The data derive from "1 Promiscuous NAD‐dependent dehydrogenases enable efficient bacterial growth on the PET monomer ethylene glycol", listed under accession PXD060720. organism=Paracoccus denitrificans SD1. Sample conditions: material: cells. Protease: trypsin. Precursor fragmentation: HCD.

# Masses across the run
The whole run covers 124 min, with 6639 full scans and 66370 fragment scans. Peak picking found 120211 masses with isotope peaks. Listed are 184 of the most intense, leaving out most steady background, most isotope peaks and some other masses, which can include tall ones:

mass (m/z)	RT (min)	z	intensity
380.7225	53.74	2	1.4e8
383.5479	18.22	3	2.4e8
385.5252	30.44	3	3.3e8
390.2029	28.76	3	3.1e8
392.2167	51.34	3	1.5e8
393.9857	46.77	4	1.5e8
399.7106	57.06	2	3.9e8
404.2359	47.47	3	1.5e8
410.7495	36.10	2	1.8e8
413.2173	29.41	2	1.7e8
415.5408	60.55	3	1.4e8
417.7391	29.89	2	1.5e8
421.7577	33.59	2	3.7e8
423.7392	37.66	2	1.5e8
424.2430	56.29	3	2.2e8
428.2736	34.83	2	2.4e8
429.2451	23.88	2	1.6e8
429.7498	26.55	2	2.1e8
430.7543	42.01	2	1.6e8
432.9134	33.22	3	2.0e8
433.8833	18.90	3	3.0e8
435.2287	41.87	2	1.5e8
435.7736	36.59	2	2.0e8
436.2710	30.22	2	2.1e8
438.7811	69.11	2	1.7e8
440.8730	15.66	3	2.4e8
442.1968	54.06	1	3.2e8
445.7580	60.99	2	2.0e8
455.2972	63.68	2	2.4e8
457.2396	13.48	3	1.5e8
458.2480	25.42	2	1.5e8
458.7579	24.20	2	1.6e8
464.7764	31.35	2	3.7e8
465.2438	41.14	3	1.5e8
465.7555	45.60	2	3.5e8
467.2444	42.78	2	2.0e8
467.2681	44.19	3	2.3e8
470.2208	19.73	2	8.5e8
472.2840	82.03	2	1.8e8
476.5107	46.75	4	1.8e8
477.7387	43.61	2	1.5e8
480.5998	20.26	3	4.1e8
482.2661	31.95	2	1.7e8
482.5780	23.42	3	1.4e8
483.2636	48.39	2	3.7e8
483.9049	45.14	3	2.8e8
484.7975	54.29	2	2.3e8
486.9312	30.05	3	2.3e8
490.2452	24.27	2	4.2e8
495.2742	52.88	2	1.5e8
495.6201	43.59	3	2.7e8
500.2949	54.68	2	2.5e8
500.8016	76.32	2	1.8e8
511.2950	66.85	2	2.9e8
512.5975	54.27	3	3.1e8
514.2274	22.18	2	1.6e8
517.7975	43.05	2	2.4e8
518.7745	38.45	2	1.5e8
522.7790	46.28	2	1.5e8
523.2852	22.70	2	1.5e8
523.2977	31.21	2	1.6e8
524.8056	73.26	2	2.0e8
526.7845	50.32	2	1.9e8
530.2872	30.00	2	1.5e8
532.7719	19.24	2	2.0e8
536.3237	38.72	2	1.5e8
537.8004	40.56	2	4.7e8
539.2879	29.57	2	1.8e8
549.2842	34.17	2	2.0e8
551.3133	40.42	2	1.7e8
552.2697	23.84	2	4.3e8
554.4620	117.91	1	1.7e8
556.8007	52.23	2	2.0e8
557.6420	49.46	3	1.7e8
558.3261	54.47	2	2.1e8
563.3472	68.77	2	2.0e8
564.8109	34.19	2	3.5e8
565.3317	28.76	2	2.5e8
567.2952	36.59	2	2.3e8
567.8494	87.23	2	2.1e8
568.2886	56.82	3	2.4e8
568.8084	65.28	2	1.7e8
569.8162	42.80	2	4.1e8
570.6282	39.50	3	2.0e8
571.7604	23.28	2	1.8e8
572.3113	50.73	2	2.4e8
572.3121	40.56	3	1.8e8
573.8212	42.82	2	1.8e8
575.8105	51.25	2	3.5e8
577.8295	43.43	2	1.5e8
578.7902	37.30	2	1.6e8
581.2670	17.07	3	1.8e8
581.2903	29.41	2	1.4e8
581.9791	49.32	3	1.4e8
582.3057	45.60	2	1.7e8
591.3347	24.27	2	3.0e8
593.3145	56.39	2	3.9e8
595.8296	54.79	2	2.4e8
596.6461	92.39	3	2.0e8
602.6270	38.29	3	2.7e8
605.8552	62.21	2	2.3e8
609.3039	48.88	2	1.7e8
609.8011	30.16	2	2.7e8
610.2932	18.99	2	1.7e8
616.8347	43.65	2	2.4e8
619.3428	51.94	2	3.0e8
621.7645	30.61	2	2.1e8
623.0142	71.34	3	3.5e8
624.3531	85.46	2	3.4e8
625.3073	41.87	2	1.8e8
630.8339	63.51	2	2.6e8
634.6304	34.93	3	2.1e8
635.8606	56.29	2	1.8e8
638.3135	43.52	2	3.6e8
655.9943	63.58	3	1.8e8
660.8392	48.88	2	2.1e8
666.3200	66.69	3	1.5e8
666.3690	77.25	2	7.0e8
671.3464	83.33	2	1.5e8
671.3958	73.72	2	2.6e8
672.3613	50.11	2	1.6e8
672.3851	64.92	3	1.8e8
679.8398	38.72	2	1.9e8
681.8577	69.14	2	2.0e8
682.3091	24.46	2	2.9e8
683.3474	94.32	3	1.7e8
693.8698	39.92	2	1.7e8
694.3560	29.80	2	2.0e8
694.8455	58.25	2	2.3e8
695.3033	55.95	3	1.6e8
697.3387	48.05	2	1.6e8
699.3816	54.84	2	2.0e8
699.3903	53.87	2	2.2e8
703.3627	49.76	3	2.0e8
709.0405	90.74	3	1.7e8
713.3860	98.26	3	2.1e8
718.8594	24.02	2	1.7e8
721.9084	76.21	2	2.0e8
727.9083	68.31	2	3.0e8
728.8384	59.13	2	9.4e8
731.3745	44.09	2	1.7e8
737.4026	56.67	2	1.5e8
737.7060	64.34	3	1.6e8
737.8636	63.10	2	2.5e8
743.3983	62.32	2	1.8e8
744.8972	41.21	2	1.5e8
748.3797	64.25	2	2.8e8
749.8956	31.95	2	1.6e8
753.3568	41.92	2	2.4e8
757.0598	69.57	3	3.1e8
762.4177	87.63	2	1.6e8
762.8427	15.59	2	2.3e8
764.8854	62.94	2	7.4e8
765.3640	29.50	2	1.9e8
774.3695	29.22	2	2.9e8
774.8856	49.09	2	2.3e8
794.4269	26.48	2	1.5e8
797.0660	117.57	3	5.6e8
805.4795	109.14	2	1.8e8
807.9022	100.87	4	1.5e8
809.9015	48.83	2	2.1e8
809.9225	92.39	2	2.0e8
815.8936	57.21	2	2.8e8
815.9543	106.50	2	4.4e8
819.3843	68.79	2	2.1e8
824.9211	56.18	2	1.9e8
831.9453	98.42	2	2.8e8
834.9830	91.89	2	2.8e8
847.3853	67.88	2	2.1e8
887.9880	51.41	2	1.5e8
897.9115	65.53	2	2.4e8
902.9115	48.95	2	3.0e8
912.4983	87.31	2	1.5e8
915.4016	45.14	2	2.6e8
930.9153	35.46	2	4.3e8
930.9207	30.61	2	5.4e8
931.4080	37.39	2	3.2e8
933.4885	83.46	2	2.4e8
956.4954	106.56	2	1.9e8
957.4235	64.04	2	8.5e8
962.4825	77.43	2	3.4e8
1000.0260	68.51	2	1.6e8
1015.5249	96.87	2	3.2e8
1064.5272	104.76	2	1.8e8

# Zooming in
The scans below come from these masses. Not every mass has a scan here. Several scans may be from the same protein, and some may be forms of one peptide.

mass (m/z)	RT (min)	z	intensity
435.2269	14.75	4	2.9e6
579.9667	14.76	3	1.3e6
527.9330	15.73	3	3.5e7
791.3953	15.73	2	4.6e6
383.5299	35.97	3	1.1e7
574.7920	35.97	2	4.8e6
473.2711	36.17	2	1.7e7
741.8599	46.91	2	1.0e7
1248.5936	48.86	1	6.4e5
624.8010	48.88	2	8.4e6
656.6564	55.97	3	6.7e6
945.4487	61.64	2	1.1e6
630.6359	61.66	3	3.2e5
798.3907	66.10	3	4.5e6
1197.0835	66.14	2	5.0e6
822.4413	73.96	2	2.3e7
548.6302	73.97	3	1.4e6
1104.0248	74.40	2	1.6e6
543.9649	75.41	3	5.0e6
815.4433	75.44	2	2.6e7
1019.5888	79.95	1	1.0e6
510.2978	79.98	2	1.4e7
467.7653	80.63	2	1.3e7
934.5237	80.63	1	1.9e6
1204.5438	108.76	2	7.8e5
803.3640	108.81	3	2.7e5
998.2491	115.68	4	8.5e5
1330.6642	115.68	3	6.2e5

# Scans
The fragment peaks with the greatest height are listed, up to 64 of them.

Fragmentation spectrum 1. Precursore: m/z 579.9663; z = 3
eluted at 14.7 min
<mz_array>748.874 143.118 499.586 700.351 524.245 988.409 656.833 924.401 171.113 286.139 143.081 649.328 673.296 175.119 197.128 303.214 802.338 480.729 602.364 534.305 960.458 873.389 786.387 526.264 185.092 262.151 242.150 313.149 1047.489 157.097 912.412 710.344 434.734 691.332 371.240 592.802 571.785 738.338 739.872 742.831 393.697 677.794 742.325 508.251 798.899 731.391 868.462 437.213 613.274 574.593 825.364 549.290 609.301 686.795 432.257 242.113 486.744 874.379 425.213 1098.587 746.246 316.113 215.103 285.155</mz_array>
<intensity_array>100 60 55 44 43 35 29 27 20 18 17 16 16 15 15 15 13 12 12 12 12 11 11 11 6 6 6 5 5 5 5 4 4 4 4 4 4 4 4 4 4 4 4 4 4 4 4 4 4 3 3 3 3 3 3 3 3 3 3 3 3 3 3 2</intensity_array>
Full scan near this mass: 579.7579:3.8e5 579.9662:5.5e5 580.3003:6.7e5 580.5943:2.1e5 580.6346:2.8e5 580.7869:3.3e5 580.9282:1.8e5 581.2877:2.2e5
Peak assignments: y1 +R (175.12) | y2 +K (303.21) | y3 +E (432.26) | y5 +AV (602.36) | y7 +HE (868.46) | y7++ (434.73) | y10++ +TGA (549.29) | y11++ +S (592.80) | y13++ +GA (656.83) | y14++ +S (700.35) | y15++ +P (748.87) | y15+++ (499.59) | b2 +AA (143.08) | b3 +V (242.15) | y14-H2O++ (691.33) | y15-H2O++ (739.87) | int. PSG (242.11) | int. PSGA (313.15) | int. HEAV (437.21)
Hits: {"AAVPSGASTGAHEAVEKR": 0.99}
Protein: Enolase (eno, A1B9D2)
Likely interfering peptide: AVDAEM[Oxidation]TYSR (2+, m/z 579.76): b2 (171.11) | y2 (262.15) | b3 (286.14) | y3 (425.21) | y4 (526.26) | y5 (673.30) | y6 (802.34) | y8 (988.41)

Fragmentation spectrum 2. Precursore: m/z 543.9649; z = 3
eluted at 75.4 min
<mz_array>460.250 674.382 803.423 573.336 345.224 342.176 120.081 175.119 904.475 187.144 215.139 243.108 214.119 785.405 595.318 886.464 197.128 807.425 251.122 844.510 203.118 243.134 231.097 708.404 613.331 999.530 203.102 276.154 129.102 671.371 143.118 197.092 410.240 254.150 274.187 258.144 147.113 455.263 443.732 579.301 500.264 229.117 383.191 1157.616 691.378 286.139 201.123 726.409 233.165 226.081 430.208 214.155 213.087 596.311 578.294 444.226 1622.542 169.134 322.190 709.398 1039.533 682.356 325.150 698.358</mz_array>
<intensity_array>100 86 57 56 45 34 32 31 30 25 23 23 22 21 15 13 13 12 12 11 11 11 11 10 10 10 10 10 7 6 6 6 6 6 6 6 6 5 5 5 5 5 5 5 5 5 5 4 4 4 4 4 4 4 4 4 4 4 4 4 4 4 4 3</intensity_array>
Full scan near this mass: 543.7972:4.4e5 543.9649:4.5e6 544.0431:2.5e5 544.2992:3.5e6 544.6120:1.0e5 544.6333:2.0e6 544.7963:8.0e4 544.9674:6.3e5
Peak assignments: y1 +R (175.12) | y2 +V (274.19) | y3 +A (345.22) | y4 +D (460.25) | y5 +L (573.34) | y6 +T (674.38) | y7 +E (803.42) | y8 +T (904.48) | b2 +VN (214.12) | b3 +Q (342.18) | b4 +I (455.26) | b6 +GT (613.33) | b7 +L (726.41) | y7-H2O (785.41) | y8-H2O (886.46) | y8-H2O++ (443.73) | y8-NH3++ (444.23) | y11-H2O (1157.62) | b2-NH3 (197.09) | b3-NH3 (325.15) | b6-H2O (595.32) | b7-H2O (708.40) | b10-H2O (1039.53) | int. TL-CO (187.14) | int. TL-H2O (197.13) | int. LD-CO (201.12) | int. TE-CO (203.10) | int. TE-H2O (213.09) | int. TL (215.14) | int. LD (229.12) | int. TE (231.10) | int. NQ (243.11) | int. DAV (286.14)
Hits: {"VNQIGTLTETLDAVR": 0.99}
Protein: Enolase (eno, A1B9D2)

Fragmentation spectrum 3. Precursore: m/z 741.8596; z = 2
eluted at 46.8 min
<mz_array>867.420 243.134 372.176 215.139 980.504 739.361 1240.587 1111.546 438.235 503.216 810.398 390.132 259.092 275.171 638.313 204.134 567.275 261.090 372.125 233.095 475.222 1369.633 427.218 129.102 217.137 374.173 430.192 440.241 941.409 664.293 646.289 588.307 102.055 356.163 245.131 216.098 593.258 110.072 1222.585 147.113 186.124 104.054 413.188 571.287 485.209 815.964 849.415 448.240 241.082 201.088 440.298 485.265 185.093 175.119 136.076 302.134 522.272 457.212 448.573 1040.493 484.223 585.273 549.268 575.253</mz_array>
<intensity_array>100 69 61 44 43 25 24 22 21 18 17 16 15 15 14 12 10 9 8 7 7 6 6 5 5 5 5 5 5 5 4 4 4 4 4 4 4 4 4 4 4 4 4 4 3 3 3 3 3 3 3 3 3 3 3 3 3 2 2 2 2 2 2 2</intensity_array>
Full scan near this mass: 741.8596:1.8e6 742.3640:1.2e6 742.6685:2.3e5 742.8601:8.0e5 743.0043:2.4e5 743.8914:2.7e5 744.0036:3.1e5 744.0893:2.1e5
Peak assignments: y1 +K (147.11) | y2 +G (204.13) | y3 +A (275.17) | y4 +Y (438.24) | y5 +E (567.28) | y6 +A (638.31) | y7 +T (739.36) | y8 +A (810.40) | y9 +G (867.42) | y10 +L (980.50) | y11 +M (1111.55) | y12 +E (1240.59) | y13 +E (1369.63) | b2 +IE (243.13) | b3 +E (372.18) | b4 +M (503.22) | y1-H2O (129.10) | y2-H2O (186.12) | y5-H2O (549.27) | y9-H2O (849.42) | y12-H2O (1222.59) | b4-H2O (485.21) | a2 (215.14) | a4 (475.22) | int. AE (201.09) | int. ML-CO (217.14) | int. EM-CO (233.10) | int. EE-H2O (241.08) | int. ML (245.13) | int. EE (259.09) | int. EM (261.09) | int. TAE (302.13) | int. EML-H2O (356.16) | int. EEM-H2O (372.13) | int. EML (374.17) | int. EEM (390.13) | imm E (102.06) | imm M (104.05) | imm Y (136.08)
Hits: {"IEEMLGATAEYAGK": 0.99}
Protein: Enolase (eno, A1B9D2)

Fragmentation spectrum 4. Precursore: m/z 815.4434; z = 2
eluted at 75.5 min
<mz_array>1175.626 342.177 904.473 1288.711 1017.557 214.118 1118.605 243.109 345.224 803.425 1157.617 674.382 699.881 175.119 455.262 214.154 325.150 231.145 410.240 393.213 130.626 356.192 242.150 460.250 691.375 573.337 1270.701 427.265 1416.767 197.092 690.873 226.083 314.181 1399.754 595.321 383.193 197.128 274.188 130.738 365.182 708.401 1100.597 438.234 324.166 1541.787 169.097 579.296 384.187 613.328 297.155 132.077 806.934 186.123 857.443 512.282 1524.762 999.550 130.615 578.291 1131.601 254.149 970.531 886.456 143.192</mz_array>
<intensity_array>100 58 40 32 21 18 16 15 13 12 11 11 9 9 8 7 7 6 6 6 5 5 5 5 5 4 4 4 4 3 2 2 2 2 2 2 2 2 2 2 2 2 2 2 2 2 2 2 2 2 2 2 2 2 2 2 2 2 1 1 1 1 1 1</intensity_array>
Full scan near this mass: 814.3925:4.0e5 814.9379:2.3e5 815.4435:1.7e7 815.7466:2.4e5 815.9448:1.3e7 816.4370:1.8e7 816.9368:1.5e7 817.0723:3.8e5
Same neutral mass as scan 2, at another charge and at about the same time. Recurring here: that scan's y1, y2, y3, y4, y5, y6, y7 and y8.
Peak assignments: y1 +R (175.12) | y2 +V (274.19) | y3 +A (345.22) | y4 +D (460.25) | y5 +L (573.34) | y6 +T (674.38) | y7 +E (803.43) | y8 +T (904.47) | y9 +L (1017.56) | y10 +T (1118.61) | y11 +G (1175.63) | y12 +I (1288.71) | y13 +Q (1416.77) | b2 +VN (214.12) | b3 +Q (342.18) | b4 +I (455.26) | b5 +G (512.28) | b6 +T (613.33) | y7-H2O++ (393.21) | y8-H2O (886.46) | y9-H2O (999.55) | y10-H2O (1100.60) | y11-H2O (1157.62) | y12-H2O (1270.70) | y13-NH3 (1399.75) | y13-H2O++ (699.88) | b2-NH3 (197.09) | b3-H2O (324.17) | b3-NH3 (325.15) | b4-NH3 (438.23) | b6-H2O (595.32) | b7-H2O (708.40) | a2 (186.12) | a3 (314.18) | a4 (427.27) | prec-NH3++ (806.93) | int. QI-CO (214.15) | int. QI (242.15) | int. NQ (243.11) | int. NQI (356.19)
Hits: {"VNQIGTLTETLDAVR": 0.99}
Protein: Enolase (eno, A1B9D2)

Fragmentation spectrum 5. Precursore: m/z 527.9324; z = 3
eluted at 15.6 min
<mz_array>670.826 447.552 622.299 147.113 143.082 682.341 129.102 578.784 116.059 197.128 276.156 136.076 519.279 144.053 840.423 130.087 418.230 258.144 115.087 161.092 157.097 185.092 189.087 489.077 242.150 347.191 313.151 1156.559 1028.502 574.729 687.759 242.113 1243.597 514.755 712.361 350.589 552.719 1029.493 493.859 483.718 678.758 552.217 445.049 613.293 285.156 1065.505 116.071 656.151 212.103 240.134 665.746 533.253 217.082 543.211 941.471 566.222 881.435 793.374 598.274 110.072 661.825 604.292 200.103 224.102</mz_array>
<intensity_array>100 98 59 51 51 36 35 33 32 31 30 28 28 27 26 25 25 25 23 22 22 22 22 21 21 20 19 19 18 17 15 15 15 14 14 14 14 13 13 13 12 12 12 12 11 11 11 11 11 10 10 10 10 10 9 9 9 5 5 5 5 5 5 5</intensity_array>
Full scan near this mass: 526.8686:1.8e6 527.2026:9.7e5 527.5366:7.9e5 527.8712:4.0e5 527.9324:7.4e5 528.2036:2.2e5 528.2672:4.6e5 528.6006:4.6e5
Against scan 1, the neutral mass is about 156.10 Da lighter. Recurring here: that scan's b2 and b3. Shifted by that mass, divided by the ion's charge: scan 1's y2 to 147.11 (y1 here), y3 to 276.16 (y2 here), y7 to 712.36 (y6 here), y11++ to 514.76 (y10++ here), y13++ to 578.78 (y12++ here).
Peak assignments: y1 +K (147.11) | y2 +E (276.16) | y6 (712.36) | y8 +GA (840.42) | y9 +T (941.47) | y10 +S (1028.50) | y10++ (514.76) | y12 +GA (1156.56) | y12++ (578.78) | y13 +S (1243.60) | y13++ (622.30) | y14++ +P (670.83) | y14+++ (447.55) | b2 +AA (143.08) | b3 +V (242.15) | b14++ (604.29) | y1-H2O (129.10) | y1-NH3 (130.09) | y2-H2O (258.14) | y13-H2O++ (613.29) | y14-H2O++ (661.83) | a2 (115.09) | int. PS-CO (157.10) | int. ST-CO (161.09) | int. PS (185.09) | int. ST (189.09) | int. VP (197.13) | int. PSG-H2O (224.10) | int. PSG (242.11) | int. PSGA (313.15) | imm H (110.07)
Hits: {"AAVPSGASTGAHEAVEK": 0.99}
Protein: Enolase (eno, A1B9D2)

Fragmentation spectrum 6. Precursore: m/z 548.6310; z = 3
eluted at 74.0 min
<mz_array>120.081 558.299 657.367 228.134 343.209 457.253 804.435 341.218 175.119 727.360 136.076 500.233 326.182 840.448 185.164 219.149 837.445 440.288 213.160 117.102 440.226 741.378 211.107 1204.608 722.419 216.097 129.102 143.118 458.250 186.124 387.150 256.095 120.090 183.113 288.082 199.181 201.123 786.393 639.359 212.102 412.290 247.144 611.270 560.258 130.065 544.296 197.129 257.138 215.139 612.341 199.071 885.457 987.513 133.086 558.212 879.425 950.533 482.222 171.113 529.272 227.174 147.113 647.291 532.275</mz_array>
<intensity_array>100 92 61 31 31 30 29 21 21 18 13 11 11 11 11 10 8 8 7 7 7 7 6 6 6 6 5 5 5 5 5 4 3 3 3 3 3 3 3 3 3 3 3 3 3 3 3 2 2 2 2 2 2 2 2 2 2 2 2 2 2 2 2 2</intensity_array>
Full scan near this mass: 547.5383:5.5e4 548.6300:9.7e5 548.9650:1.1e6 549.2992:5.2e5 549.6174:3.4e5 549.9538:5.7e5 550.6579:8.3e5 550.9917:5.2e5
Peak assignments: y1 +R (175.12) | y3 +PA (343.21) | y4 +N (457.25) | y5 +T (558.30) | y6 +V (657.37) | y7 +F (804.44) | y11 (1204.61) | b2 +VQ (228.13) | b3 +L (341.22) | b4 +V (440.29) | b6 +GD (612.34) | b7 +D (727.36) | b8 +L (840.45) | b9 +F (987.51) | y3-NH3 (326.18) | y4-NH3 (440.23) | y6-H2O (639.36) | b2-NH3 (211.11) | a4 (412.29) | int. VT-H2O (183.11) | int. LV-CO (185.16) | int. VT (201.12) | int. NP (212.10) | int. LV (213.16) | int. TN (216.10) | int. FV-CO (219.15) | int. FV (247.14) | int. GDD (288.08) | int. VGDD (387.15) | imm F (120.08)
Hits: {"VQLVGDDLFVTNPAR": 0.99}
Protein: Enolase (eno, A1B9D2)

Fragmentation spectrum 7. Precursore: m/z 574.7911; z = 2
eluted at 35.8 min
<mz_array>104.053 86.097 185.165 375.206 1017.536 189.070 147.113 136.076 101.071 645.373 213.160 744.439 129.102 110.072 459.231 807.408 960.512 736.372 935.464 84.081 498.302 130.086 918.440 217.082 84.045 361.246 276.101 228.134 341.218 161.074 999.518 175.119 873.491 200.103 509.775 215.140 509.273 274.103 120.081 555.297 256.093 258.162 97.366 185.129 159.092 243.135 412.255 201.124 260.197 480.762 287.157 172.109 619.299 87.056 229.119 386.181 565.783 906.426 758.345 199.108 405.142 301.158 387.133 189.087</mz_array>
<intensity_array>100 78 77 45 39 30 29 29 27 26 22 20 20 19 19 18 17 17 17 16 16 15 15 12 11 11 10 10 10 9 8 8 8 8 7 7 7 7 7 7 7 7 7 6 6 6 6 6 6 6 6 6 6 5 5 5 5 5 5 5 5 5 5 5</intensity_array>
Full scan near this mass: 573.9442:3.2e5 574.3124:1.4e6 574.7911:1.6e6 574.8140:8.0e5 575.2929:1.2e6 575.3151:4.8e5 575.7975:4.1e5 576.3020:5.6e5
Peak assignments: y1 +K (147.11) | y2 +L (260.20) | y3 +T (361.25) | y4 +H (498.30) | y5 +F (645.37) | y6 +V (744.44) | y7 +E (873.49) | y8 +S (960.51) | y8++ (480.76) | y9 +G (1017.54) | y9++ (509.27) | b2 +MG (189.07) | b3 +S (276.10) | b4 +E (405.14) | y1-H2O (129.10) | y1-NH3 (130.09) | y9-H2O (999.52) | b4-H2O (387.13) | a2 (161.07) | prec-H2O++ (565.78) | int. SE-CO (189.09) | int. EV-CO (201.12) | int. TL (215.14) | int. SE (217.08) | int. EV (229.12) | int. GSE-H2O (256.09) | int. GSE (274.10) | int. FHT (386.18) | imm E-H2O (84.05) | imm K-NH3 (84.08) | imm L/I (86.10) | imm M (104.05) | imm H (110.07) | imm F (120.08) | y9++ 13C (509.78)
Hits: {"MGSEVFHTLK": 0.99}
Protein: Enolase (eno, A1B9D2)
Likely interfering peptide: LVQAYPTPMK (2+, m/z 574.31): b2 (213.16) | b3 (341.22) | y3 (375.21) | b4 (412.26) | y6 (736.37) | y7 (807.41) | y8 (935.46)

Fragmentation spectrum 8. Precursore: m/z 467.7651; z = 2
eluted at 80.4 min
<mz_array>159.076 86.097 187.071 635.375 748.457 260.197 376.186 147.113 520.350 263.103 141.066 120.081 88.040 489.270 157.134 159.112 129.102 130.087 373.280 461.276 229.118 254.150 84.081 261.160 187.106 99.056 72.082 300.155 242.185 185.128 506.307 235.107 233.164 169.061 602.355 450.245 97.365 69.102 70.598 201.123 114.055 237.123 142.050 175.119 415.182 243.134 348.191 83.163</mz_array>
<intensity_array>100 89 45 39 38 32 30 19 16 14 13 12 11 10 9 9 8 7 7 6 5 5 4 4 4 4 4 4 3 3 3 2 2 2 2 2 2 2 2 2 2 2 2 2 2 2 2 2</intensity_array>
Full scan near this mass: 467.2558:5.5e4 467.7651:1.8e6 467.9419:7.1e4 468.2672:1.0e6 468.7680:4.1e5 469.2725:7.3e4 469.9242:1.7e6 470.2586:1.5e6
Peak assignments: y1 +K (147.11) | y2 +L (260.20) | y3 +I (373.28) | y4 +F (520.35) | y5 +D (635.38) | y6 +L (748.46) | b2 +DA (187.07) | b3 +L (300.16) | b4 +D (415.18) | y1-H2O (129.10) | y1-NH3 (130.09) | y2-H2O (242.19) | b2-H2O (169.06) | a1 (88.04) | a2 (159.08) | int. AL-CO (157.13) | int. AL (185.13) | int. LD-CO (201.12) | int. LD (229.12) | int. FI-CO (233.16) | int. DF-CO (235.11) | int. FI (261.16) | int. DF (263.10) | int. LDF (376.19) | int. LDFI (489.27) | imm K-NH3 (84.08) | imm L/I (86.10) | imm F (120.08)
Hits: {"DALDFILK": 0.99}
Protein: Enolase (eno, A1B9D2)

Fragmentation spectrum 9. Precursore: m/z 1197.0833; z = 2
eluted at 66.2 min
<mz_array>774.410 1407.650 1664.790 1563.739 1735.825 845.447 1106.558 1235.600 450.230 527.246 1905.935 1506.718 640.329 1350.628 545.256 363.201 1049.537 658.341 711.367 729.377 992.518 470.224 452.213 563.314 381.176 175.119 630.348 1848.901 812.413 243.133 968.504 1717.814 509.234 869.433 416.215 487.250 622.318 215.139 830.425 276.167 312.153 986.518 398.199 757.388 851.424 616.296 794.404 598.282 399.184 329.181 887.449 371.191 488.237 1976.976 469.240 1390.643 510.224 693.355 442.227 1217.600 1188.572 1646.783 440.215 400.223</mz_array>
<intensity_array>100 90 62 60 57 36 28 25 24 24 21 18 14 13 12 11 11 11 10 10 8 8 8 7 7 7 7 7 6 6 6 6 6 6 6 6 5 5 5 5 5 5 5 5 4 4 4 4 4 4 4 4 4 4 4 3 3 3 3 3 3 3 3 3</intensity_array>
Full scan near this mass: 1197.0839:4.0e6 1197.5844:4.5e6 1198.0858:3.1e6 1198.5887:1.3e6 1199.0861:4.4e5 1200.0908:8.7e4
Peak assignments: y1 +R (175.12) | y2 +T (276.17) | y3 +S (363.20) | y4 +S (450.23) | y5 +L (563.31) | y7 +PN (774.41) | y8 +A (845.45) | y9 +F (992.52) | y10 +G (1049.54) | y11 +G (1106.56) | y12 +E (1235.60) | y13 +D (1350.63) | y14 +G (1407.65) | y15 +V (1506.72) | y16 +G (1563.74) | y17 +T (1664.79) | y18 +A (1735.83) | y19 +L (1848.90) | y20 +G (1905.94) | y21 +A (1976.98) | b2 +EL (243.13) | b5 +SSA (488.24) | b6 +G (545.26) | b7 +L (658.34) | b8 +A (729.38) | b9 +T (830.43) | b10 +G (887.45) | b11 +V (986.52) | y7-NH3 (757.39) | y12-H2O (1217.60) | y17-H2O (1646.78) | y18-H2O (1717.81) | b3-H2O (312.15) | b4-H2O (399.18) | b5-H2O (470.22) | b6-H2O (527.25) | b7-H2O (640.33) | b8-H2O (711.37) | b9-H2O (812.41) | b10-H2O (869.43) | b11-H2O (968.50) | a2 (215.14) | a7 (630.35) | prec-NH3++ (1188.57) | int. SAGL (329.18)
Hits: {"ELSSAGLATGVGDEGGFAPNLSSTR": 0.99}
Protein: Enolase (eno, A1B9D2)

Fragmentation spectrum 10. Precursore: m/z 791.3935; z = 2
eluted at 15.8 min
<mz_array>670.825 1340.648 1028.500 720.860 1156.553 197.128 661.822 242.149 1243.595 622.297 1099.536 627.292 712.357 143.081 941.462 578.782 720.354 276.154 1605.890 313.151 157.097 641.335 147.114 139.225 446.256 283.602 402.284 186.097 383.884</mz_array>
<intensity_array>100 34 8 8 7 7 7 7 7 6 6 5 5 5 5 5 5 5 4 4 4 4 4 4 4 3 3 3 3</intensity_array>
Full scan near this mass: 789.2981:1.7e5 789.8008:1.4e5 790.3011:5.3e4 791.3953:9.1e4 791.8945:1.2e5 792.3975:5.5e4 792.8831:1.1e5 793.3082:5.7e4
Same neutral mass as scan 5, at another charge and at about the same time. Shared peaks include scan 5's y6, y9, y10, y12, y12++, y13, y13++ and y14++.
Peak assignments: y1 +K (147.11) | y2 +E (276.15) | y4 +AV (446.26) | y6 +HE (712.36) | y9 +TGA (941.46) | y10 +S (1028.50) | y11 +A (1099.54) | y12 +G (1156.55) | y12++ (578.78) | y13 +S (1243.60) | y13++ (622.30) | y14 +P (1340.65) | y14++ (670.83) | y15++ +V (720.35) | b2 +AA (143.08) | b3 +V (242.15) | b8 (641.34) | y14-H2O++ (661.82) | int. VP (197.13) | int. PSGA (313.15) | y15++ 13C (720.86)
Hits: {"AAVPSGASTGAHEAVEK": 0.99}
Protein: Enolase (eno, A1B9D2)

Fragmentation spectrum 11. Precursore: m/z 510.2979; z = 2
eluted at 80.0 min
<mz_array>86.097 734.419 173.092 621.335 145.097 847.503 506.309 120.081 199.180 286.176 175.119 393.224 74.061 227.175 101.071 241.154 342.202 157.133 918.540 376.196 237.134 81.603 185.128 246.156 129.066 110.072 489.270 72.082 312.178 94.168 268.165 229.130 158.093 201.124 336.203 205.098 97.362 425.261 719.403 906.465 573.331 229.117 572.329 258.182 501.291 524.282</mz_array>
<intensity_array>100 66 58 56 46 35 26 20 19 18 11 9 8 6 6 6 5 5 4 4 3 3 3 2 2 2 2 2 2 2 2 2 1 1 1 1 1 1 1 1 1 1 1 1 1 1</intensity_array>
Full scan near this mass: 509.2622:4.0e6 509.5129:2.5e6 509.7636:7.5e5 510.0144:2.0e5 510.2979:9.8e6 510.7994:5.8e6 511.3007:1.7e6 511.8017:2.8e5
Peak assignments: y1 +R (175.12) | y2 +A (246.16) | y3 +F (393.22) | y4 +I (506.31) | y5 +D (621.34) | y6 +I (734.42) | y7 +I (847.50) | y8 +A (918.54) | b2 +TA (173.09) | b3 +I (286.18) | y1-NH3 (158.09) | y2-NH3 (229.13) | y3-NH3 (376.20) | b3-H2O (268.17) | a1 (74.06) | a2 (145.10) | a3 (258.18) | prec-H2O++ (501.29) | int. AI-CO (157.13) | int. AI (185.13) | int. II-CO (199.18) | int. ID-CO (201.12) | int. II (227.18) | int. ID (229.12) | int. IID (342.20) | int. IDIF (489.27) | imm L/I (86.10) | imm F (120.08)
Hits: {"TAIIDIFAR": 0.99}
Protein: Enolase (eno, A1B9D2)
Likely interfering peptide: VHVTSIFGADTGEFFIHR (4+, m/z 509.01): b2 (237.13) | y2 (312.18) | b3 (336.20) | y3 (425.26) | b5 (524.28) | y4 (572.33) | y5 (719.40)

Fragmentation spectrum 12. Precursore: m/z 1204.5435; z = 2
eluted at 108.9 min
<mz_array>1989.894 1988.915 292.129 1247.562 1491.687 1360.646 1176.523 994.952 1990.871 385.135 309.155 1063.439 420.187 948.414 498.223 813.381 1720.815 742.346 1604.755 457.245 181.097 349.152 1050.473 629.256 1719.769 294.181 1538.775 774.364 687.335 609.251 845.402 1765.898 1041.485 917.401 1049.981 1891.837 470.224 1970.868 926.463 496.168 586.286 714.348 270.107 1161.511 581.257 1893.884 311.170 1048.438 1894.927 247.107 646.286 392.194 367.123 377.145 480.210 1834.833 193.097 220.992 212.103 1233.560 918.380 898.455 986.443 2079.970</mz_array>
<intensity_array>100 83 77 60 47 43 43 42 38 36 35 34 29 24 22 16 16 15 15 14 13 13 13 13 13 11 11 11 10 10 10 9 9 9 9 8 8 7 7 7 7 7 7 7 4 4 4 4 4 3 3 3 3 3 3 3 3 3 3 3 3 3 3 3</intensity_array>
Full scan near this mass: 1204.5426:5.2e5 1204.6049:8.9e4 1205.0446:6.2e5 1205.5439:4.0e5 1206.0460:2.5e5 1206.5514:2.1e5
Peak assignments: y2 +FK (294.18) | y3 +Y (457.25) | y4 +E (586.29) | y5 +T (687.34) | y6 +S (774.36) | y7 +A (845.40) | y8 +C (948.41) | y9 +D (1063.44) | y10 +L (1176.52) | y11 +A (1247.56) | y12 +L (1360.65) | y13 +M (1491.69) | y14 +I (1604.76) | y16 +DD (1834.83) | y17 +G (1891.84) | y18 +P (1988.92) | y18++ (994.95) | b3 +AGY (292.13) | b4 +Q (420.19) | b9 (917.40) | b10 +M (1048.44) | b11 +L (1161.51) | y18-H2O (1970.87) | y18-NH3++ (986.44) | y19-H2O++ (1049.98) | y19-NH3++ (1050.47) | a4 (392.19) | int. PGD (270.11) | int. GYQ (349.15) | int. PGDD (385.14) | int. PGDDI (498.22) | int. PGDDIM (629.26)
Hits: {"AGYQPGDDIMLALDCASTEYFK": 0.90}
Protein: Enolase (eno, A1B9D2)

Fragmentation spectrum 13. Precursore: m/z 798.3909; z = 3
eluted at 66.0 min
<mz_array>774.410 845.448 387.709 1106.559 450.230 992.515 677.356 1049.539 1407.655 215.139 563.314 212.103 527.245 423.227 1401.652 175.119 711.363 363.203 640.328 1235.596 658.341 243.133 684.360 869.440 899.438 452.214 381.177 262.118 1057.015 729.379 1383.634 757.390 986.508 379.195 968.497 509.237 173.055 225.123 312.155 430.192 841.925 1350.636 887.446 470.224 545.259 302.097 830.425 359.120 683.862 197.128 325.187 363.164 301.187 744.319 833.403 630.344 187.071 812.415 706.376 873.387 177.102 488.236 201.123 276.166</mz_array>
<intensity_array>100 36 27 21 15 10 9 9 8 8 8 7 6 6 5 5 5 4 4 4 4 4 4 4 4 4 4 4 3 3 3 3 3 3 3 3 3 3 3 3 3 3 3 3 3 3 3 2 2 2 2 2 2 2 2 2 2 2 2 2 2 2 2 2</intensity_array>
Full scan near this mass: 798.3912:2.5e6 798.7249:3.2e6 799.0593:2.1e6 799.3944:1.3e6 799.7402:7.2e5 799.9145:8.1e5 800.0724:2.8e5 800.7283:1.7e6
The same neutral mass as scan 9, at another charge and at about the same time. The peaks in common include scan 9's y7, y8, y9, y10, y11, y12, y13 and y14.
Peak assignments: y1 +R (175.12) | y2 +T (276.17) | y3 +S (363.20) | y4 +S (450.23) | y5 +L (563.31) | y6 +N (677.36) | y7 +P (774.41) | y7++ (387.71) | y8 +A (845.45) | y8++ (423.23) | y9 +F (992.52) | y10 +G (1049.54) | y11 +G (1106.56) | y12 +E (1235.60) | y13 +D (1350.64) | y14 +G (1407.66) | b2 +EL (243.13) | b5 +SSA (488.24) | b6 +G (545.26) | b7 +L (658.34) | b8 +A (729.38) | b9 +T (830.43) | b10 +G (887.45) | b11 +V (986.51) | b16 (1401.65) | y7-NH3 (757.39) | y7-NH3++ (379.20) | b2-H2O (225.12) | b3-H2O (312.16) | b5-H2O (470.22) | b6-H2O (527.25) | b7-H2O (640.33) | b8-H2O (711.36) | b9-H2O (812.42) | b10-H2O (869.44) | b11-H2O (968.50) | b16-H2O (1383.63) | a2 (215.14) | a7 (630.34) | int. GD (173.06) | int. EG (187.07) | int. LS (201.12) | int. PN (212.10) | int. GGF (262.12) | int. GDE (302.10) | int. PNL (325.19) | int. GDEG (359.12)
Hits: {"ELSSAGLATGVGDEGGFAPNLSSTR": 0.99}
Protein: Enolase (eno, A1B9D2)

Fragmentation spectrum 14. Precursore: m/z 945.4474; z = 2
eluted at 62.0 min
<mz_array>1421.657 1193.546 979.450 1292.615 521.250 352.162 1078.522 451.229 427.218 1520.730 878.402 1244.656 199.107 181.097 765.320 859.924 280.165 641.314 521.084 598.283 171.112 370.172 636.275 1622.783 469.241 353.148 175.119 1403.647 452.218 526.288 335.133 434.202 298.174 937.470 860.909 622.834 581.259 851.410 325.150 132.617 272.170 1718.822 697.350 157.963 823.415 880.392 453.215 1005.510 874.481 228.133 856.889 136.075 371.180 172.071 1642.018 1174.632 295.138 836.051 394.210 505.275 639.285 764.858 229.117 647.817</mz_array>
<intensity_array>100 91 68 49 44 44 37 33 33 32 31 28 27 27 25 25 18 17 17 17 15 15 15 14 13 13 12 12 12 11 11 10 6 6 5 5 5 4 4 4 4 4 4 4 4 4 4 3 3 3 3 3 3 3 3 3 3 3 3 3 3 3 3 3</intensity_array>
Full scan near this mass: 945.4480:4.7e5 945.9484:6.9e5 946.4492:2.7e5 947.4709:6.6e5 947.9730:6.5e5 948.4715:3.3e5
Peak assignments: y1 +R (175.12) | y5 (521.25) | y6 +D (636.28) | y7 +E (765.32) | y8 +L (878.40) | y9 +T (979.45) | y10 +V (1078.52) | y11 +D (1193.55) | y12 +V (1292.62) | y13 +E (1421.66) | y14 +V (1520.73) | y16 +PT (1718.82) | y16++ (859.92) | b2 +GN (172.07) | b4 +PT (370.17) | b5 +V (469.24) | b6 +E (598.28) | b7 +V (697.35) | y13-H2O (1403.65) | y16-NH3++ (851.41) | b4-H2O (352.16) | b4-NH3 (353.15) | b5-H2O (451.23) | b5-NH3 (452.22) | b6-NH3 (581.26) | int. PT-CO (171.11) | int. PT-H2O (181.10) | int. PT (199.11) | int. VE (229.12) | int. PTV-H2O (280.17) | int. PTV (298.17) | int. PTVE (427.22) | int. PTVEV (526.29) | int. PTVEVD (641.31)
Hits: {"GNPTVEVDVTLEDGTMGR": 0.99}
Protein: Enolase (eno, A1B9D2)

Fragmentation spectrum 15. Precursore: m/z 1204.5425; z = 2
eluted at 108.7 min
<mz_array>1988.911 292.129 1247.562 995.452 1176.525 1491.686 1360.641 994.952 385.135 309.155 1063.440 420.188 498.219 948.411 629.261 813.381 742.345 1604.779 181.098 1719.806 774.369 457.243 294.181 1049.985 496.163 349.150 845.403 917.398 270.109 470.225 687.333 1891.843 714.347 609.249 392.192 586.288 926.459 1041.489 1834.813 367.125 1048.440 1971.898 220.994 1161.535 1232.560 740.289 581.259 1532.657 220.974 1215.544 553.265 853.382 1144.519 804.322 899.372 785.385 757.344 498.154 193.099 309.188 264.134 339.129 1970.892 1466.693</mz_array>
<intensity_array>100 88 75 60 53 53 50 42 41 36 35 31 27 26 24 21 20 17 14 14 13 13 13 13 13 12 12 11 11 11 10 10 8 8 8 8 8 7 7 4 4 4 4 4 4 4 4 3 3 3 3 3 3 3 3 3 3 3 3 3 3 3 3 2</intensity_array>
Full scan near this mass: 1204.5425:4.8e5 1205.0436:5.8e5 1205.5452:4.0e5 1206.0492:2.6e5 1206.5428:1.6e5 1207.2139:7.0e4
The same precursor as scan 12 and at about the same time. Recurring here: scan 12's y11, y12, y13, y14, y16, y17, y18 and y18++.
Peak assignments: y2 +FK (294.18) | y3 +Y (457.24) | y4 +E (586.29) | y5 +T (687.33) | y6 +S (774.37) | y7 +A (845.40) | y8 +C (948.41) | y9 +D (1063.44) | y10 +L (1176.53) | y11 +A (1247.56) | y12 +L (1360.64) | y13 +M (1491.69) | y14 +I (1604.78) | y15 +D (1719.81) | y16 +D (1834.81) | y17 +G (1891.84) | y18 +P (1988.91) | y18++ (994.95) | b3 +AGY (292.13) | b4 +Q (420.19) | b8 (804.32) | b9 +I (917.40) | b10 +M (1048.44) | b11 +L (1161.54) | b12 +A (1232.56) | y6-NH3 (757.34) | y18-H2O (1970.89) | y19-H2O++ (1049.99) | b12-NH3 (1215.54) | a3 (264.13) | a4 (392.19) | int. PGD (270.11) | int. GYQ (349.15) | int. PGDD (385.14) | int. PGDDI (498.22) | int. PGDDIM (629.26) | y18++ 13C (995.45) | y18-H2O 13C (1971.90)
Hits: {"AGYQPGDDIMLALDCASTEYFK": 0.90}
Protein: Enolase (eno, A1B9D2)

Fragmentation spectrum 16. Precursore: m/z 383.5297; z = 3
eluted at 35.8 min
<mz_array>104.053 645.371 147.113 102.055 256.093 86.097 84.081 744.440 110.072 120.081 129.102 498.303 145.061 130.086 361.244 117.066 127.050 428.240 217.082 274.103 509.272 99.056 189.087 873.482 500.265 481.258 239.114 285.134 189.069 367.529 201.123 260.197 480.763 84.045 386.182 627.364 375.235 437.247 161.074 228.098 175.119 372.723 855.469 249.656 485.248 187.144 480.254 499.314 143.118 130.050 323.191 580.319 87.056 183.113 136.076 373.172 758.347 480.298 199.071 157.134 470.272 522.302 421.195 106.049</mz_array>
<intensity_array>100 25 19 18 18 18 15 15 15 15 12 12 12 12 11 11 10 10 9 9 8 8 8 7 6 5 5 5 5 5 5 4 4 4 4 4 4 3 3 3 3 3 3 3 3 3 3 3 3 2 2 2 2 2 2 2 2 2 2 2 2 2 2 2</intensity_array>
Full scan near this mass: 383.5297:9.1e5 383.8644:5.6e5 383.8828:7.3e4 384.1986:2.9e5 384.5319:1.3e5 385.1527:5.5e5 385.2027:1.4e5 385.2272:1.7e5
The same neutral mass as scan 7, at another charge and at about the same time. The peaks in common include scan 7's y2, y3, y4, y5, y6, y7, y8++ and y9++.
Peak assignments: y1 +K (147.11) | y2 +L (260.20) | y3 +T (361.24) | y4 +H (498.30) | y4++ (249.66) | y5 +F (645.37) | y5++ (323.19) | y6 +V (744.44) | y6++ (372.72) | y7 +E (873.48) | y7++ (437.25) | y8++ +S (480.76) | y9++ +G (509.27) | b2 +MG (189.07) | y1-H2O (129.10) | y1-NH3 (130.09) | y5-H2O (627.36) | y7-H2O (855.47) | y7-H2O++ (428.24) | y9-H2O++ (500.27) | a2 (161.07) | int. GS-CO (117.07) | int. GS-H2O (127.05) | int. GS (145.06) | int. SE-CO (189.09) | int. SE-H2O (199.07) | int. SE (217.08) | int. HT (239.11) | int. GSE-H2O (256.09) | int. GSE (274.10) | int. FH (285.13) | int. GSEV (373.17) | int. FHT (386.18) | int. VFHT (485.25) | imm E-H2O (84.05) | imm K-NH3 (84.08) | imm L/I (86.10) | imm E (102.06) | imm M (104.05) | imm H (110.07) | imm F (120.08)
Hits: {"MGSEVFHTLK": 0.99}
Protein: Enolase (eno, A1B9D2)

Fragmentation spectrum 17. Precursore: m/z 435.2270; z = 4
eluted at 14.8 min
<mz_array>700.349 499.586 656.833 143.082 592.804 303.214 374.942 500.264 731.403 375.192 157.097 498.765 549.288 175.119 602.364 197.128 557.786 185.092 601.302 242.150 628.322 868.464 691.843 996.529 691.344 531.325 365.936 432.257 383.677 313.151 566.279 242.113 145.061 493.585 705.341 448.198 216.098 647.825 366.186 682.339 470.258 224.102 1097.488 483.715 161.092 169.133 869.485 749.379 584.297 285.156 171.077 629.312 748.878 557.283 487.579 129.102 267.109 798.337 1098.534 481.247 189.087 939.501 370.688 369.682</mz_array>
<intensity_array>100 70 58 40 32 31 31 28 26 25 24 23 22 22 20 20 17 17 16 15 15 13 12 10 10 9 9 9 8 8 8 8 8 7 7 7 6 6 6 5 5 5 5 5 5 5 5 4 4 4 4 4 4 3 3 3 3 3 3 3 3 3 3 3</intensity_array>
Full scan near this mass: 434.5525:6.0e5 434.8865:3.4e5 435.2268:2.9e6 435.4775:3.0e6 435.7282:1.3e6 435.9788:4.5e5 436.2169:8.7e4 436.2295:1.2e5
The same neutral mass as scan 1, in a different charge state and at about the same time. Shared peaks include scan 1's y5, y7, y10++, y11++, y13++, y14++, y15++ and y15+++.
Peak assignments: y1 +R (175.12) | y2 +K (303.21) | y3 +E (432.26) | y4 +V (531.33) | y5 +A (602.36) | y6 +E (731.40) | y7 +H (868.46) | y8 +A (939.50) | y8++ (470.26) | y9 +G (996.53) | y9++ (498.77) | y10++ +T (549.29) | y11++ +S (592.80) | y12++ +A (628.32) | y13++ +G (656.83) | y14++ +S (700.35) | y15++ +P (748.88) | y15+++ (499.59) | y15++++ (374.94) | b2 +AA (143.08) | b3 +V (242.15) | y11-NH3++ (584.30) | y13-H2O++ (647.83) | y14-H2O++ (691.34) | y14-NH3++ (691.84) | int. SG (145.06) | int. PS-CO (157.10) | int. ST-CO (161.09) | int. VP-CO (169.13) | int. ST-H2O (171.08) | int. PS (185.09) | int. ST (189.09) | int. VP (197.13) | int. SGA (216.10) | int. PSG-H2O (224.10) | int. PSG (242.11) | int. HE (267.11) | int. PSGA (313.15) | y15++++ 13C (375.19) | y15++ 13C (749.38)
Hits: {"AAVPSGASTGAHEAVEKR": 0.99}
Protein: Enolase (eno, A1B9D2)

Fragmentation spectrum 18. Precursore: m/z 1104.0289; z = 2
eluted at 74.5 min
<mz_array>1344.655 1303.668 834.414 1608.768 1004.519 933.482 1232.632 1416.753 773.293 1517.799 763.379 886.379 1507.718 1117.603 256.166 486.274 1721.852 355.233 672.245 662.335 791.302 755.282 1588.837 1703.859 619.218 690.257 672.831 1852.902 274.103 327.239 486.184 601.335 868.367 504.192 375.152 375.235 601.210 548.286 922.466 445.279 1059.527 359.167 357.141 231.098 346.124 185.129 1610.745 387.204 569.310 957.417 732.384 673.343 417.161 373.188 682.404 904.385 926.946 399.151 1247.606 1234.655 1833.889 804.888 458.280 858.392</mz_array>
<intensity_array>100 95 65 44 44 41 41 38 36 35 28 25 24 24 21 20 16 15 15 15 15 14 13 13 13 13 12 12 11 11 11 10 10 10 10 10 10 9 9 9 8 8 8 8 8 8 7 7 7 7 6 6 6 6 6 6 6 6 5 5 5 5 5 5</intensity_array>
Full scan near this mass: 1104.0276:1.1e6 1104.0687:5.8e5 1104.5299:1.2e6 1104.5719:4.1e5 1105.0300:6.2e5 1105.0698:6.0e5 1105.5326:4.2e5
Peak assignments: y4 (445.28) | y5 +C (548.29) | y6 +N (662.34) | y7 +T (763.38) | y8 +A (834.41) | y9 +V (933.48) | y10 +A (1004.52) | y11 +L (1117.60) | y12 +D (1232.63) | y13 +A (1303.67) | y14 +I (1416.75) | y15 +T (1517.80) | y16 +A (1588.84) | y17 +D (1703.86) | b3 +SGE (274.10) | b4 +T (375.15) | b5 +E (504.19) | b6 +D (619.22) | b7 +A (690.26) | b8 +T (791.30) | b9 +I (904.39) | b4-H2O (357.14) | b5-H2O (486.18) | b6-H2O (601.21) | b7-H2O (672.25) | b8-H2O (773.29) | b9-H2O (886.38) | b10-H2O (957.42) | int. IA (185.13) | int. ET (231.10) | int. TED (346.12) | int. LAVA (355.23) | int. GETE (417.16)
Hits: {"SGETEDATIADLAVATNCGQIK": 0.90}
Protein: Enolase (eno, A1B9D2)

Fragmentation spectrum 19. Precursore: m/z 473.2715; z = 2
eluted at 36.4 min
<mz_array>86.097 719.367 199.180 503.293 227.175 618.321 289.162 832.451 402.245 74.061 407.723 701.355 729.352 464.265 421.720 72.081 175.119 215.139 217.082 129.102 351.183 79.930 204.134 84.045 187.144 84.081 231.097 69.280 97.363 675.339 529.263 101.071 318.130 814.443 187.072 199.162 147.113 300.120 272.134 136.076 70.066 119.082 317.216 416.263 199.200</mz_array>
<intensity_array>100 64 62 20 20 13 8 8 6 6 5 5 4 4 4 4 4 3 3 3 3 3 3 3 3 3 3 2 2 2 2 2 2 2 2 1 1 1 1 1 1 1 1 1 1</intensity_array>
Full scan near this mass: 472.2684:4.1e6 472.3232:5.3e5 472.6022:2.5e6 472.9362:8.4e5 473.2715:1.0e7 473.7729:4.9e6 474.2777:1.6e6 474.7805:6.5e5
Peak assignments: y1 +R (175.12) | y3 +GG (289.16) | y4 +L (402.25) | y5 +T (503.29) | y6 +D (618.32) | y7 +T (719.37) | y8 +L (832.45) | b2 +LL (227.18) | y3-NH3 (272.13) | y7-H2O (701.36) | y7-H2O++ (351.18) | y8-H2O (814.44) | y8-H2O++ (407.72) | a2 (199.18) | prec-H2O++ (464.27) | int. LT-CO (187.14) | int. LT (215.14) | int. TD (217.08) | int. TDT-H2O (300.12) | int. TDT (318.13) | imm T (74.06) | imm L/I (86.10)
Hits: {"LLTDTLGGR": 0.99}
Protein: Enolase (eno, A1B9D2)

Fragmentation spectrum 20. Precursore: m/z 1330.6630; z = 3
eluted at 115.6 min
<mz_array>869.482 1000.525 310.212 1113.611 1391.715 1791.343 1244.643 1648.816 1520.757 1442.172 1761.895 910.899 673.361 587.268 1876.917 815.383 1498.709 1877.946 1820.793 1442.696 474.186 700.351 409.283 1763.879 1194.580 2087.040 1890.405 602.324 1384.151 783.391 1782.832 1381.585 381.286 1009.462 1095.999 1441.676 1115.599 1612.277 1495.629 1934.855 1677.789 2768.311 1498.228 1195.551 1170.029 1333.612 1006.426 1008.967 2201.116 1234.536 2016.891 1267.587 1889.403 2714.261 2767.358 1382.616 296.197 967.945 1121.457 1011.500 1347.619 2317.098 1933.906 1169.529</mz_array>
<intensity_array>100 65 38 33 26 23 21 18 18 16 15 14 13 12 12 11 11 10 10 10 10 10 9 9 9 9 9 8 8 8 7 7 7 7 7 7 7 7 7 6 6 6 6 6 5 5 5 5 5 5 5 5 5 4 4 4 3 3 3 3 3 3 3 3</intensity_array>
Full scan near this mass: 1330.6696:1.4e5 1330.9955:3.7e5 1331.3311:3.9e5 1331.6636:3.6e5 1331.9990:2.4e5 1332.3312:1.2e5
Peak assignments: y5 (602.32) | y6 +A (673.36) | y8 +PV (869.48) | y9 +M (1000.53) | y10 +I (1113.61) | y11 +M (1244.64) | y12 +F (1391.72) | y13 +E (1520.76) | y14 +Q (1648.82) | y15 +I (1761.90) | y16 +D (1876.92) | y18 +PI (2087.04) | y19 +N (2201.12) | y25++ (1384.15) | y26++ +N[Deamidated] (1441.68) | y27++ +I (1498.23) | y32++ (1791.34) | y34++ +PV (1889.40) | b3 +VLP (310.21) | b4 +V (409.28) | y32-NH3++ (1782.83) | a4 (381.29) | int. PMMN (474.19) | int. PMMNI (587.27) | int. PMMNII (700.35) | y26++ 13C (1442.17)
Hits: {"VLPVPMMNIIN[Deamidated]GGEHADNPIDIQEFMIMPVAAENIR": 0.85, "VLPVPMMNIINGGEHADN[Deamidated]PIDIQEFMIMPVAAENIR": 0.05}
Protein: Enolase (eno, A1B9D2)

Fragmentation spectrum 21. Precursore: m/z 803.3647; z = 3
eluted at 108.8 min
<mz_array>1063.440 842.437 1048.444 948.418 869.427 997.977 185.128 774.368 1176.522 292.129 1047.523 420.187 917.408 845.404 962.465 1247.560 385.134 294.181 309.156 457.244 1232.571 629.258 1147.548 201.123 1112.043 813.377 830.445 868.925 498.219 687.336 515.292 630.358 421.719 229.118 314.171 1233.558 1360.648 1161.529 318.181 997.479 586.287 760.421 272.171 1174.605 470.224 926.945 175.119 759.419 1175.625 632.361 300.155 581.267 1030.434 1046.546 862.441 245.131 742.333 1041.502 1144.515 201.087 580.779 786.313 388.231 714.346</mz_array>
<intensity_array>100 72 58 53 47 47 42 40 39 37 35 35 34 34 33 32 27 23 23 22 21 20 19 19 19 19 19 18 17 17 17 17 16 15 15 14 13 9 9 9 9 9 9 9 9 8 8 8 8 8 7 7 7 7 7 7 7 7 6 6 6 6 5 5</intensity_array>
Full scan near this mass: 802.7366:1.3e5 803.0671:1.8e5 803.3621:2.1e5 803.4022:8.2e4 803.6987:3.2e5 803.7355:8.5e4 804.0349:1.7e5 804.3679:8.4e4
Same neutral mass as scan 12, in a different charge state and at about the same time. Shared peaks include that scan's y5, y6, y7, y8, y9, y10, y11 and y12.
Peak assignments: y2 +FK (294.18) | y3 +Y (457.24) | y4 +E (586.29) | y5 +T (687.34) | y6 +S (774.37) | y7 +A (845.40) | y8 +C (948.42) | y9 +D (1063.44) | y10 +L (1176.52) | y11 +A (1247.56) | y12 +L (1360.65) | b3 +AGY (292.13) | b4 +Q (420.19) | b9 (917.41) | b10 +M (1048.44) | b11 +L (1161.53) | b12 +A (1232.57) | b8-H2O (786.31) | b10-H2O (1030.43) | int. LA (185.13) | int. DI-CO (201.12) | int. DI (229.12) | int. IM (245.13) | int. ALD (300.16) | int. PGDD (385.13) | int. PGDDI (498.22) | int. PGDDIM (629.26)
Hits: {"AGYQPGDDIMLALDCASTEYFK": 0.90}
Protein: Enolase (eno, A1B9D2)

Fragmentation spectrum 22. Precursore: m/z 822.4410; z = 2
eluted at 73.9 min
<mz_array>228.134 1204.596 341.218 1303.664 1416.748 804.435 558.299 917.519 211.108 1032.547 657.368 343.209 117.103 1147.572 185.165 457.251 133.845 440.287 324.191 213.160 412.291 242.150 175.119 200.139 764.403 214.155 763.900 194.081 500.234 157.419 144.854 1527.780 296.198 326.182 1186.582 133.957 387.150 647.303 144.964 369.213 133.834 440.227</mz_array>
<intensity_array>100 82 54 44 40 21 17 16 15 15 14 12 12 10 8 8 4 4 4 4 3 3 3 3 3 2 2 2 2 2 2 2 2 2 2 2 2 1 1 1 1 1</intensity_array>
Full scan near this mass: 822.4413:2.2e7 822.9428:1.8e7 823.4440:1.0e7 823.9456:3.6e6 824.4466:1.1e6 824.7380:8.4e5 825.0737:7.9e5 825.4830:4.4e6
The same neutral mass as scan 6, at another charge and at about the same time. Shared peaks include scan 6's b4, y1, y3, y4, y5, y6, y7 and y11.
Peak assignments: y1 +R (175.12) | y3 +PA (343.21) | y4 +N (457.25) | y5 +T (558.30) | y6 +V (657.37) | y7 +F (804.44) | y8 +L (917.52) | y9 +D (1032.55) | y10 +D (1147.57) | y11 +G (1204.60) | y12 +V (1303.66) | y13 +L (1416.75) | b2 +VQ (228.13) | b3 +L (341.22) | b4 +V (440.29) | y3-NH3 (326.18) | y4-NH3 (440.23) | y11-H2O (1186.58) | y14-NH3 (1527.78) | y14-H2O++ (763.90) | b2-NH3 (211.11) | b3-NH3 (324.19) | a2 (200.14) | a4 (412.29) | int. LV-CO (185.17) | int. LV (213.16) | int. QL-CO (214.16) | int. QL (242.15) | int. VGDD (387.15) | y14-H2O++ 13C (764.40)
Hits: {"VQLVGDDLFVTNPAR": 0.99}
Protein: Enolase (eno, A1B9D2)

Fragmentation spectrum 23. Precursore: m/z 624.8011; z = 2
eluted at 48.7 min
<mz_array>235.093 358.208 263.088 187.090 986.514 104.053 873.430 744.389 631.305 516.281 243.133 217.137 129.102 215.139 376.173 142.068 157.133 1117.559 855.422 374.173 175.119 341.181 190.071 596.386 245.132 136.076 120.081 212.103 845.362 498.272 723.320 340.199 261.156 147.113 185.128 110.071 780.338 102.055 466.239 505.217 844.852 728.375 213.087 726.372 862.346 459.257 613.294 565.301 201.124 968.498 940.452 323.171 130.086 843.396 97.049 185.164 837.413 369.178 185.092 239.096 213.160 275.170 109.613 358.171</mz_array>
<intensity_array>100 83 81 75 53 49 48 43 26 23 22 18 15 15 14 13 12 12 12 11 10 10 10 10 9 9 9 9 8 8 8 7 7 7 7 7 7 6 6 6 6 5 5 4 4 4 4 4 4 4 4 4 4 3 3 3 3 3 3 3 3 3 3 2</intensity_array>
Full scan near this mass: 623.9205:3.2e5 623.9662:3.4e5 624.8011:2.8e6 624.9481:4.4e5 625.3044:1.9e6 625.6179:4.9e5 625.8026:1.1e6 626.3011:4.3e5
Peak assignments: y1 +K (147.11) | y2 +N (261.16) | y3 +P (358.21) | y4 +T (459.26) | y5 +G (516.28) | y6 +D (631.31) | y7 +L (744.39) | y8 +E (873.43) | y9 +I (986.51) | y10 +M (1117.56) | b2 +MM (263.09) | b3 +I (376.17) | b4 +E (505.22) | y1-H2O (129.10) | y1-NH3 (130.09) | y3-H2O (340.20) | y3-NH3 (341.18) | y5-H2O (498.27) | y6-H2O (613.29) | y7-H2O (726.37) | y8-H2O (855.42) | y9-H2O (968.50) | a2 (235.09) | int. PN (212.10) | int. IE-CO (215.14) | int. MI-CO (217.14) | int. IE (243.13) | int. MI (245.13) | int. MIE (374.17) | imm E (102.06) | imm M (104.05)
Hits: {"MMIELDGTPNK": 0.99}
Protein: Enolase (eno, A1B9D2)

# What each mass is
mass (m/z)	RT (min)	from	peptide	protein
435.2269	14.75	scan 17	AAVPSGASTGAHEAVEKR	eno
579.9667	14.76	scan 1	AAVPSGASTGAHEAVEKR	eno
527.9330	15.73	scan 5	AAVPSGASTGAHEAVEK	eno
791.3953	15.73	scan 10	AAVPSGASTGAHEAVEK	eno
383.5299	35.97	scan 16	MGSEVFHTLK	eno
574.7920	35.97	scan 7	MGSEVFHTLK	eno
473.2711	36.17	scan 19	LLTDTLGGR	eno
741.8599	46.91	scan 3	IEEMLGATAEYAGK	eno
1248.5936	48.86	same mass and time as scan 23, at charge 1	MMIELDGTPNK	eno
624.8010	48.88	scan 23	MMIELDGTPNK	eno
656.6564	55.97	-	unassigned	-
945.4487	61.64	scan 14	GNPTVEVDVTLEDGTMGR	eno
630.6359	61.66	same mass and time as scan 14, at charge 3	GNPTVEVDVTLEDGTMGR	eno
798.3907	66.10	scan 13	ELSSAGLATGVGDEGGFAPNLSSTR	eno
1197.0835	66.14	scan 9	ELSSAGLATGVGDEGGFAPNLSSTR	eno
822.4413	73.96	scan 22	VQLVGDDLFVTNPAR	eno
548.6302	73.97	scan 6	VQLVGDDLFVTNPAR	eno
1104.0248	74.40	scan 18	SGETEDATIADLAVATNCGQIK	eno
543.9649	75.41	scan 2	VNQIGTLTETLDAVR	eno
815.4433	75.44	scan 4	VNQIGTLTETLDAVR	eno
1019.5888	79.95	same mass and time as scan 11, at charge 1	TAIIDIFAR	eno
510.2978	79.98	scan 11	TAIIDIFAR	eno
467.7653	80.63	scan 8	DALDFILK	eno
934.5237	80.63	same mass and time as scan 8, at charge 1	DALDFILK	eno
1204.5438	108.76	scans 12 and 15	AGYQPGDDIMLALDCASTEYFK	eno
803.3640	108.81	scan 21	AGYQPGDDIMLALDCASTEYFK	eno
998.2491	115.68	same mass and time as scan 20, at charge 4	VLPVPMMNIIN[Deamidated]GGEHADNPIDIQEFMIMPVAAENIR (site uncertain)	eno
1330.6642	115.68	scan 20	VLPVPMMNIIN[Deamidated]GGEHADNPIDIQEFMIMPVAAENIR (site uncertain)	eno

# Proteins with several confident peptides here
- Scans 1, 2, 3, 4, 5, 6, 7, 8, 9, 10, 11, 12, 13, 14, 15, 16, 17, 18, 19, 20, 21, 22 and 23: 15 peptides of Enolase (eno, A1B9D2). These scans cover residues 2-10, 17-52, 93-103, 141-176, 181-190, 192-224, 229-250, 298-321, 338-352, 367-388 and 407-420 of its 425 residues.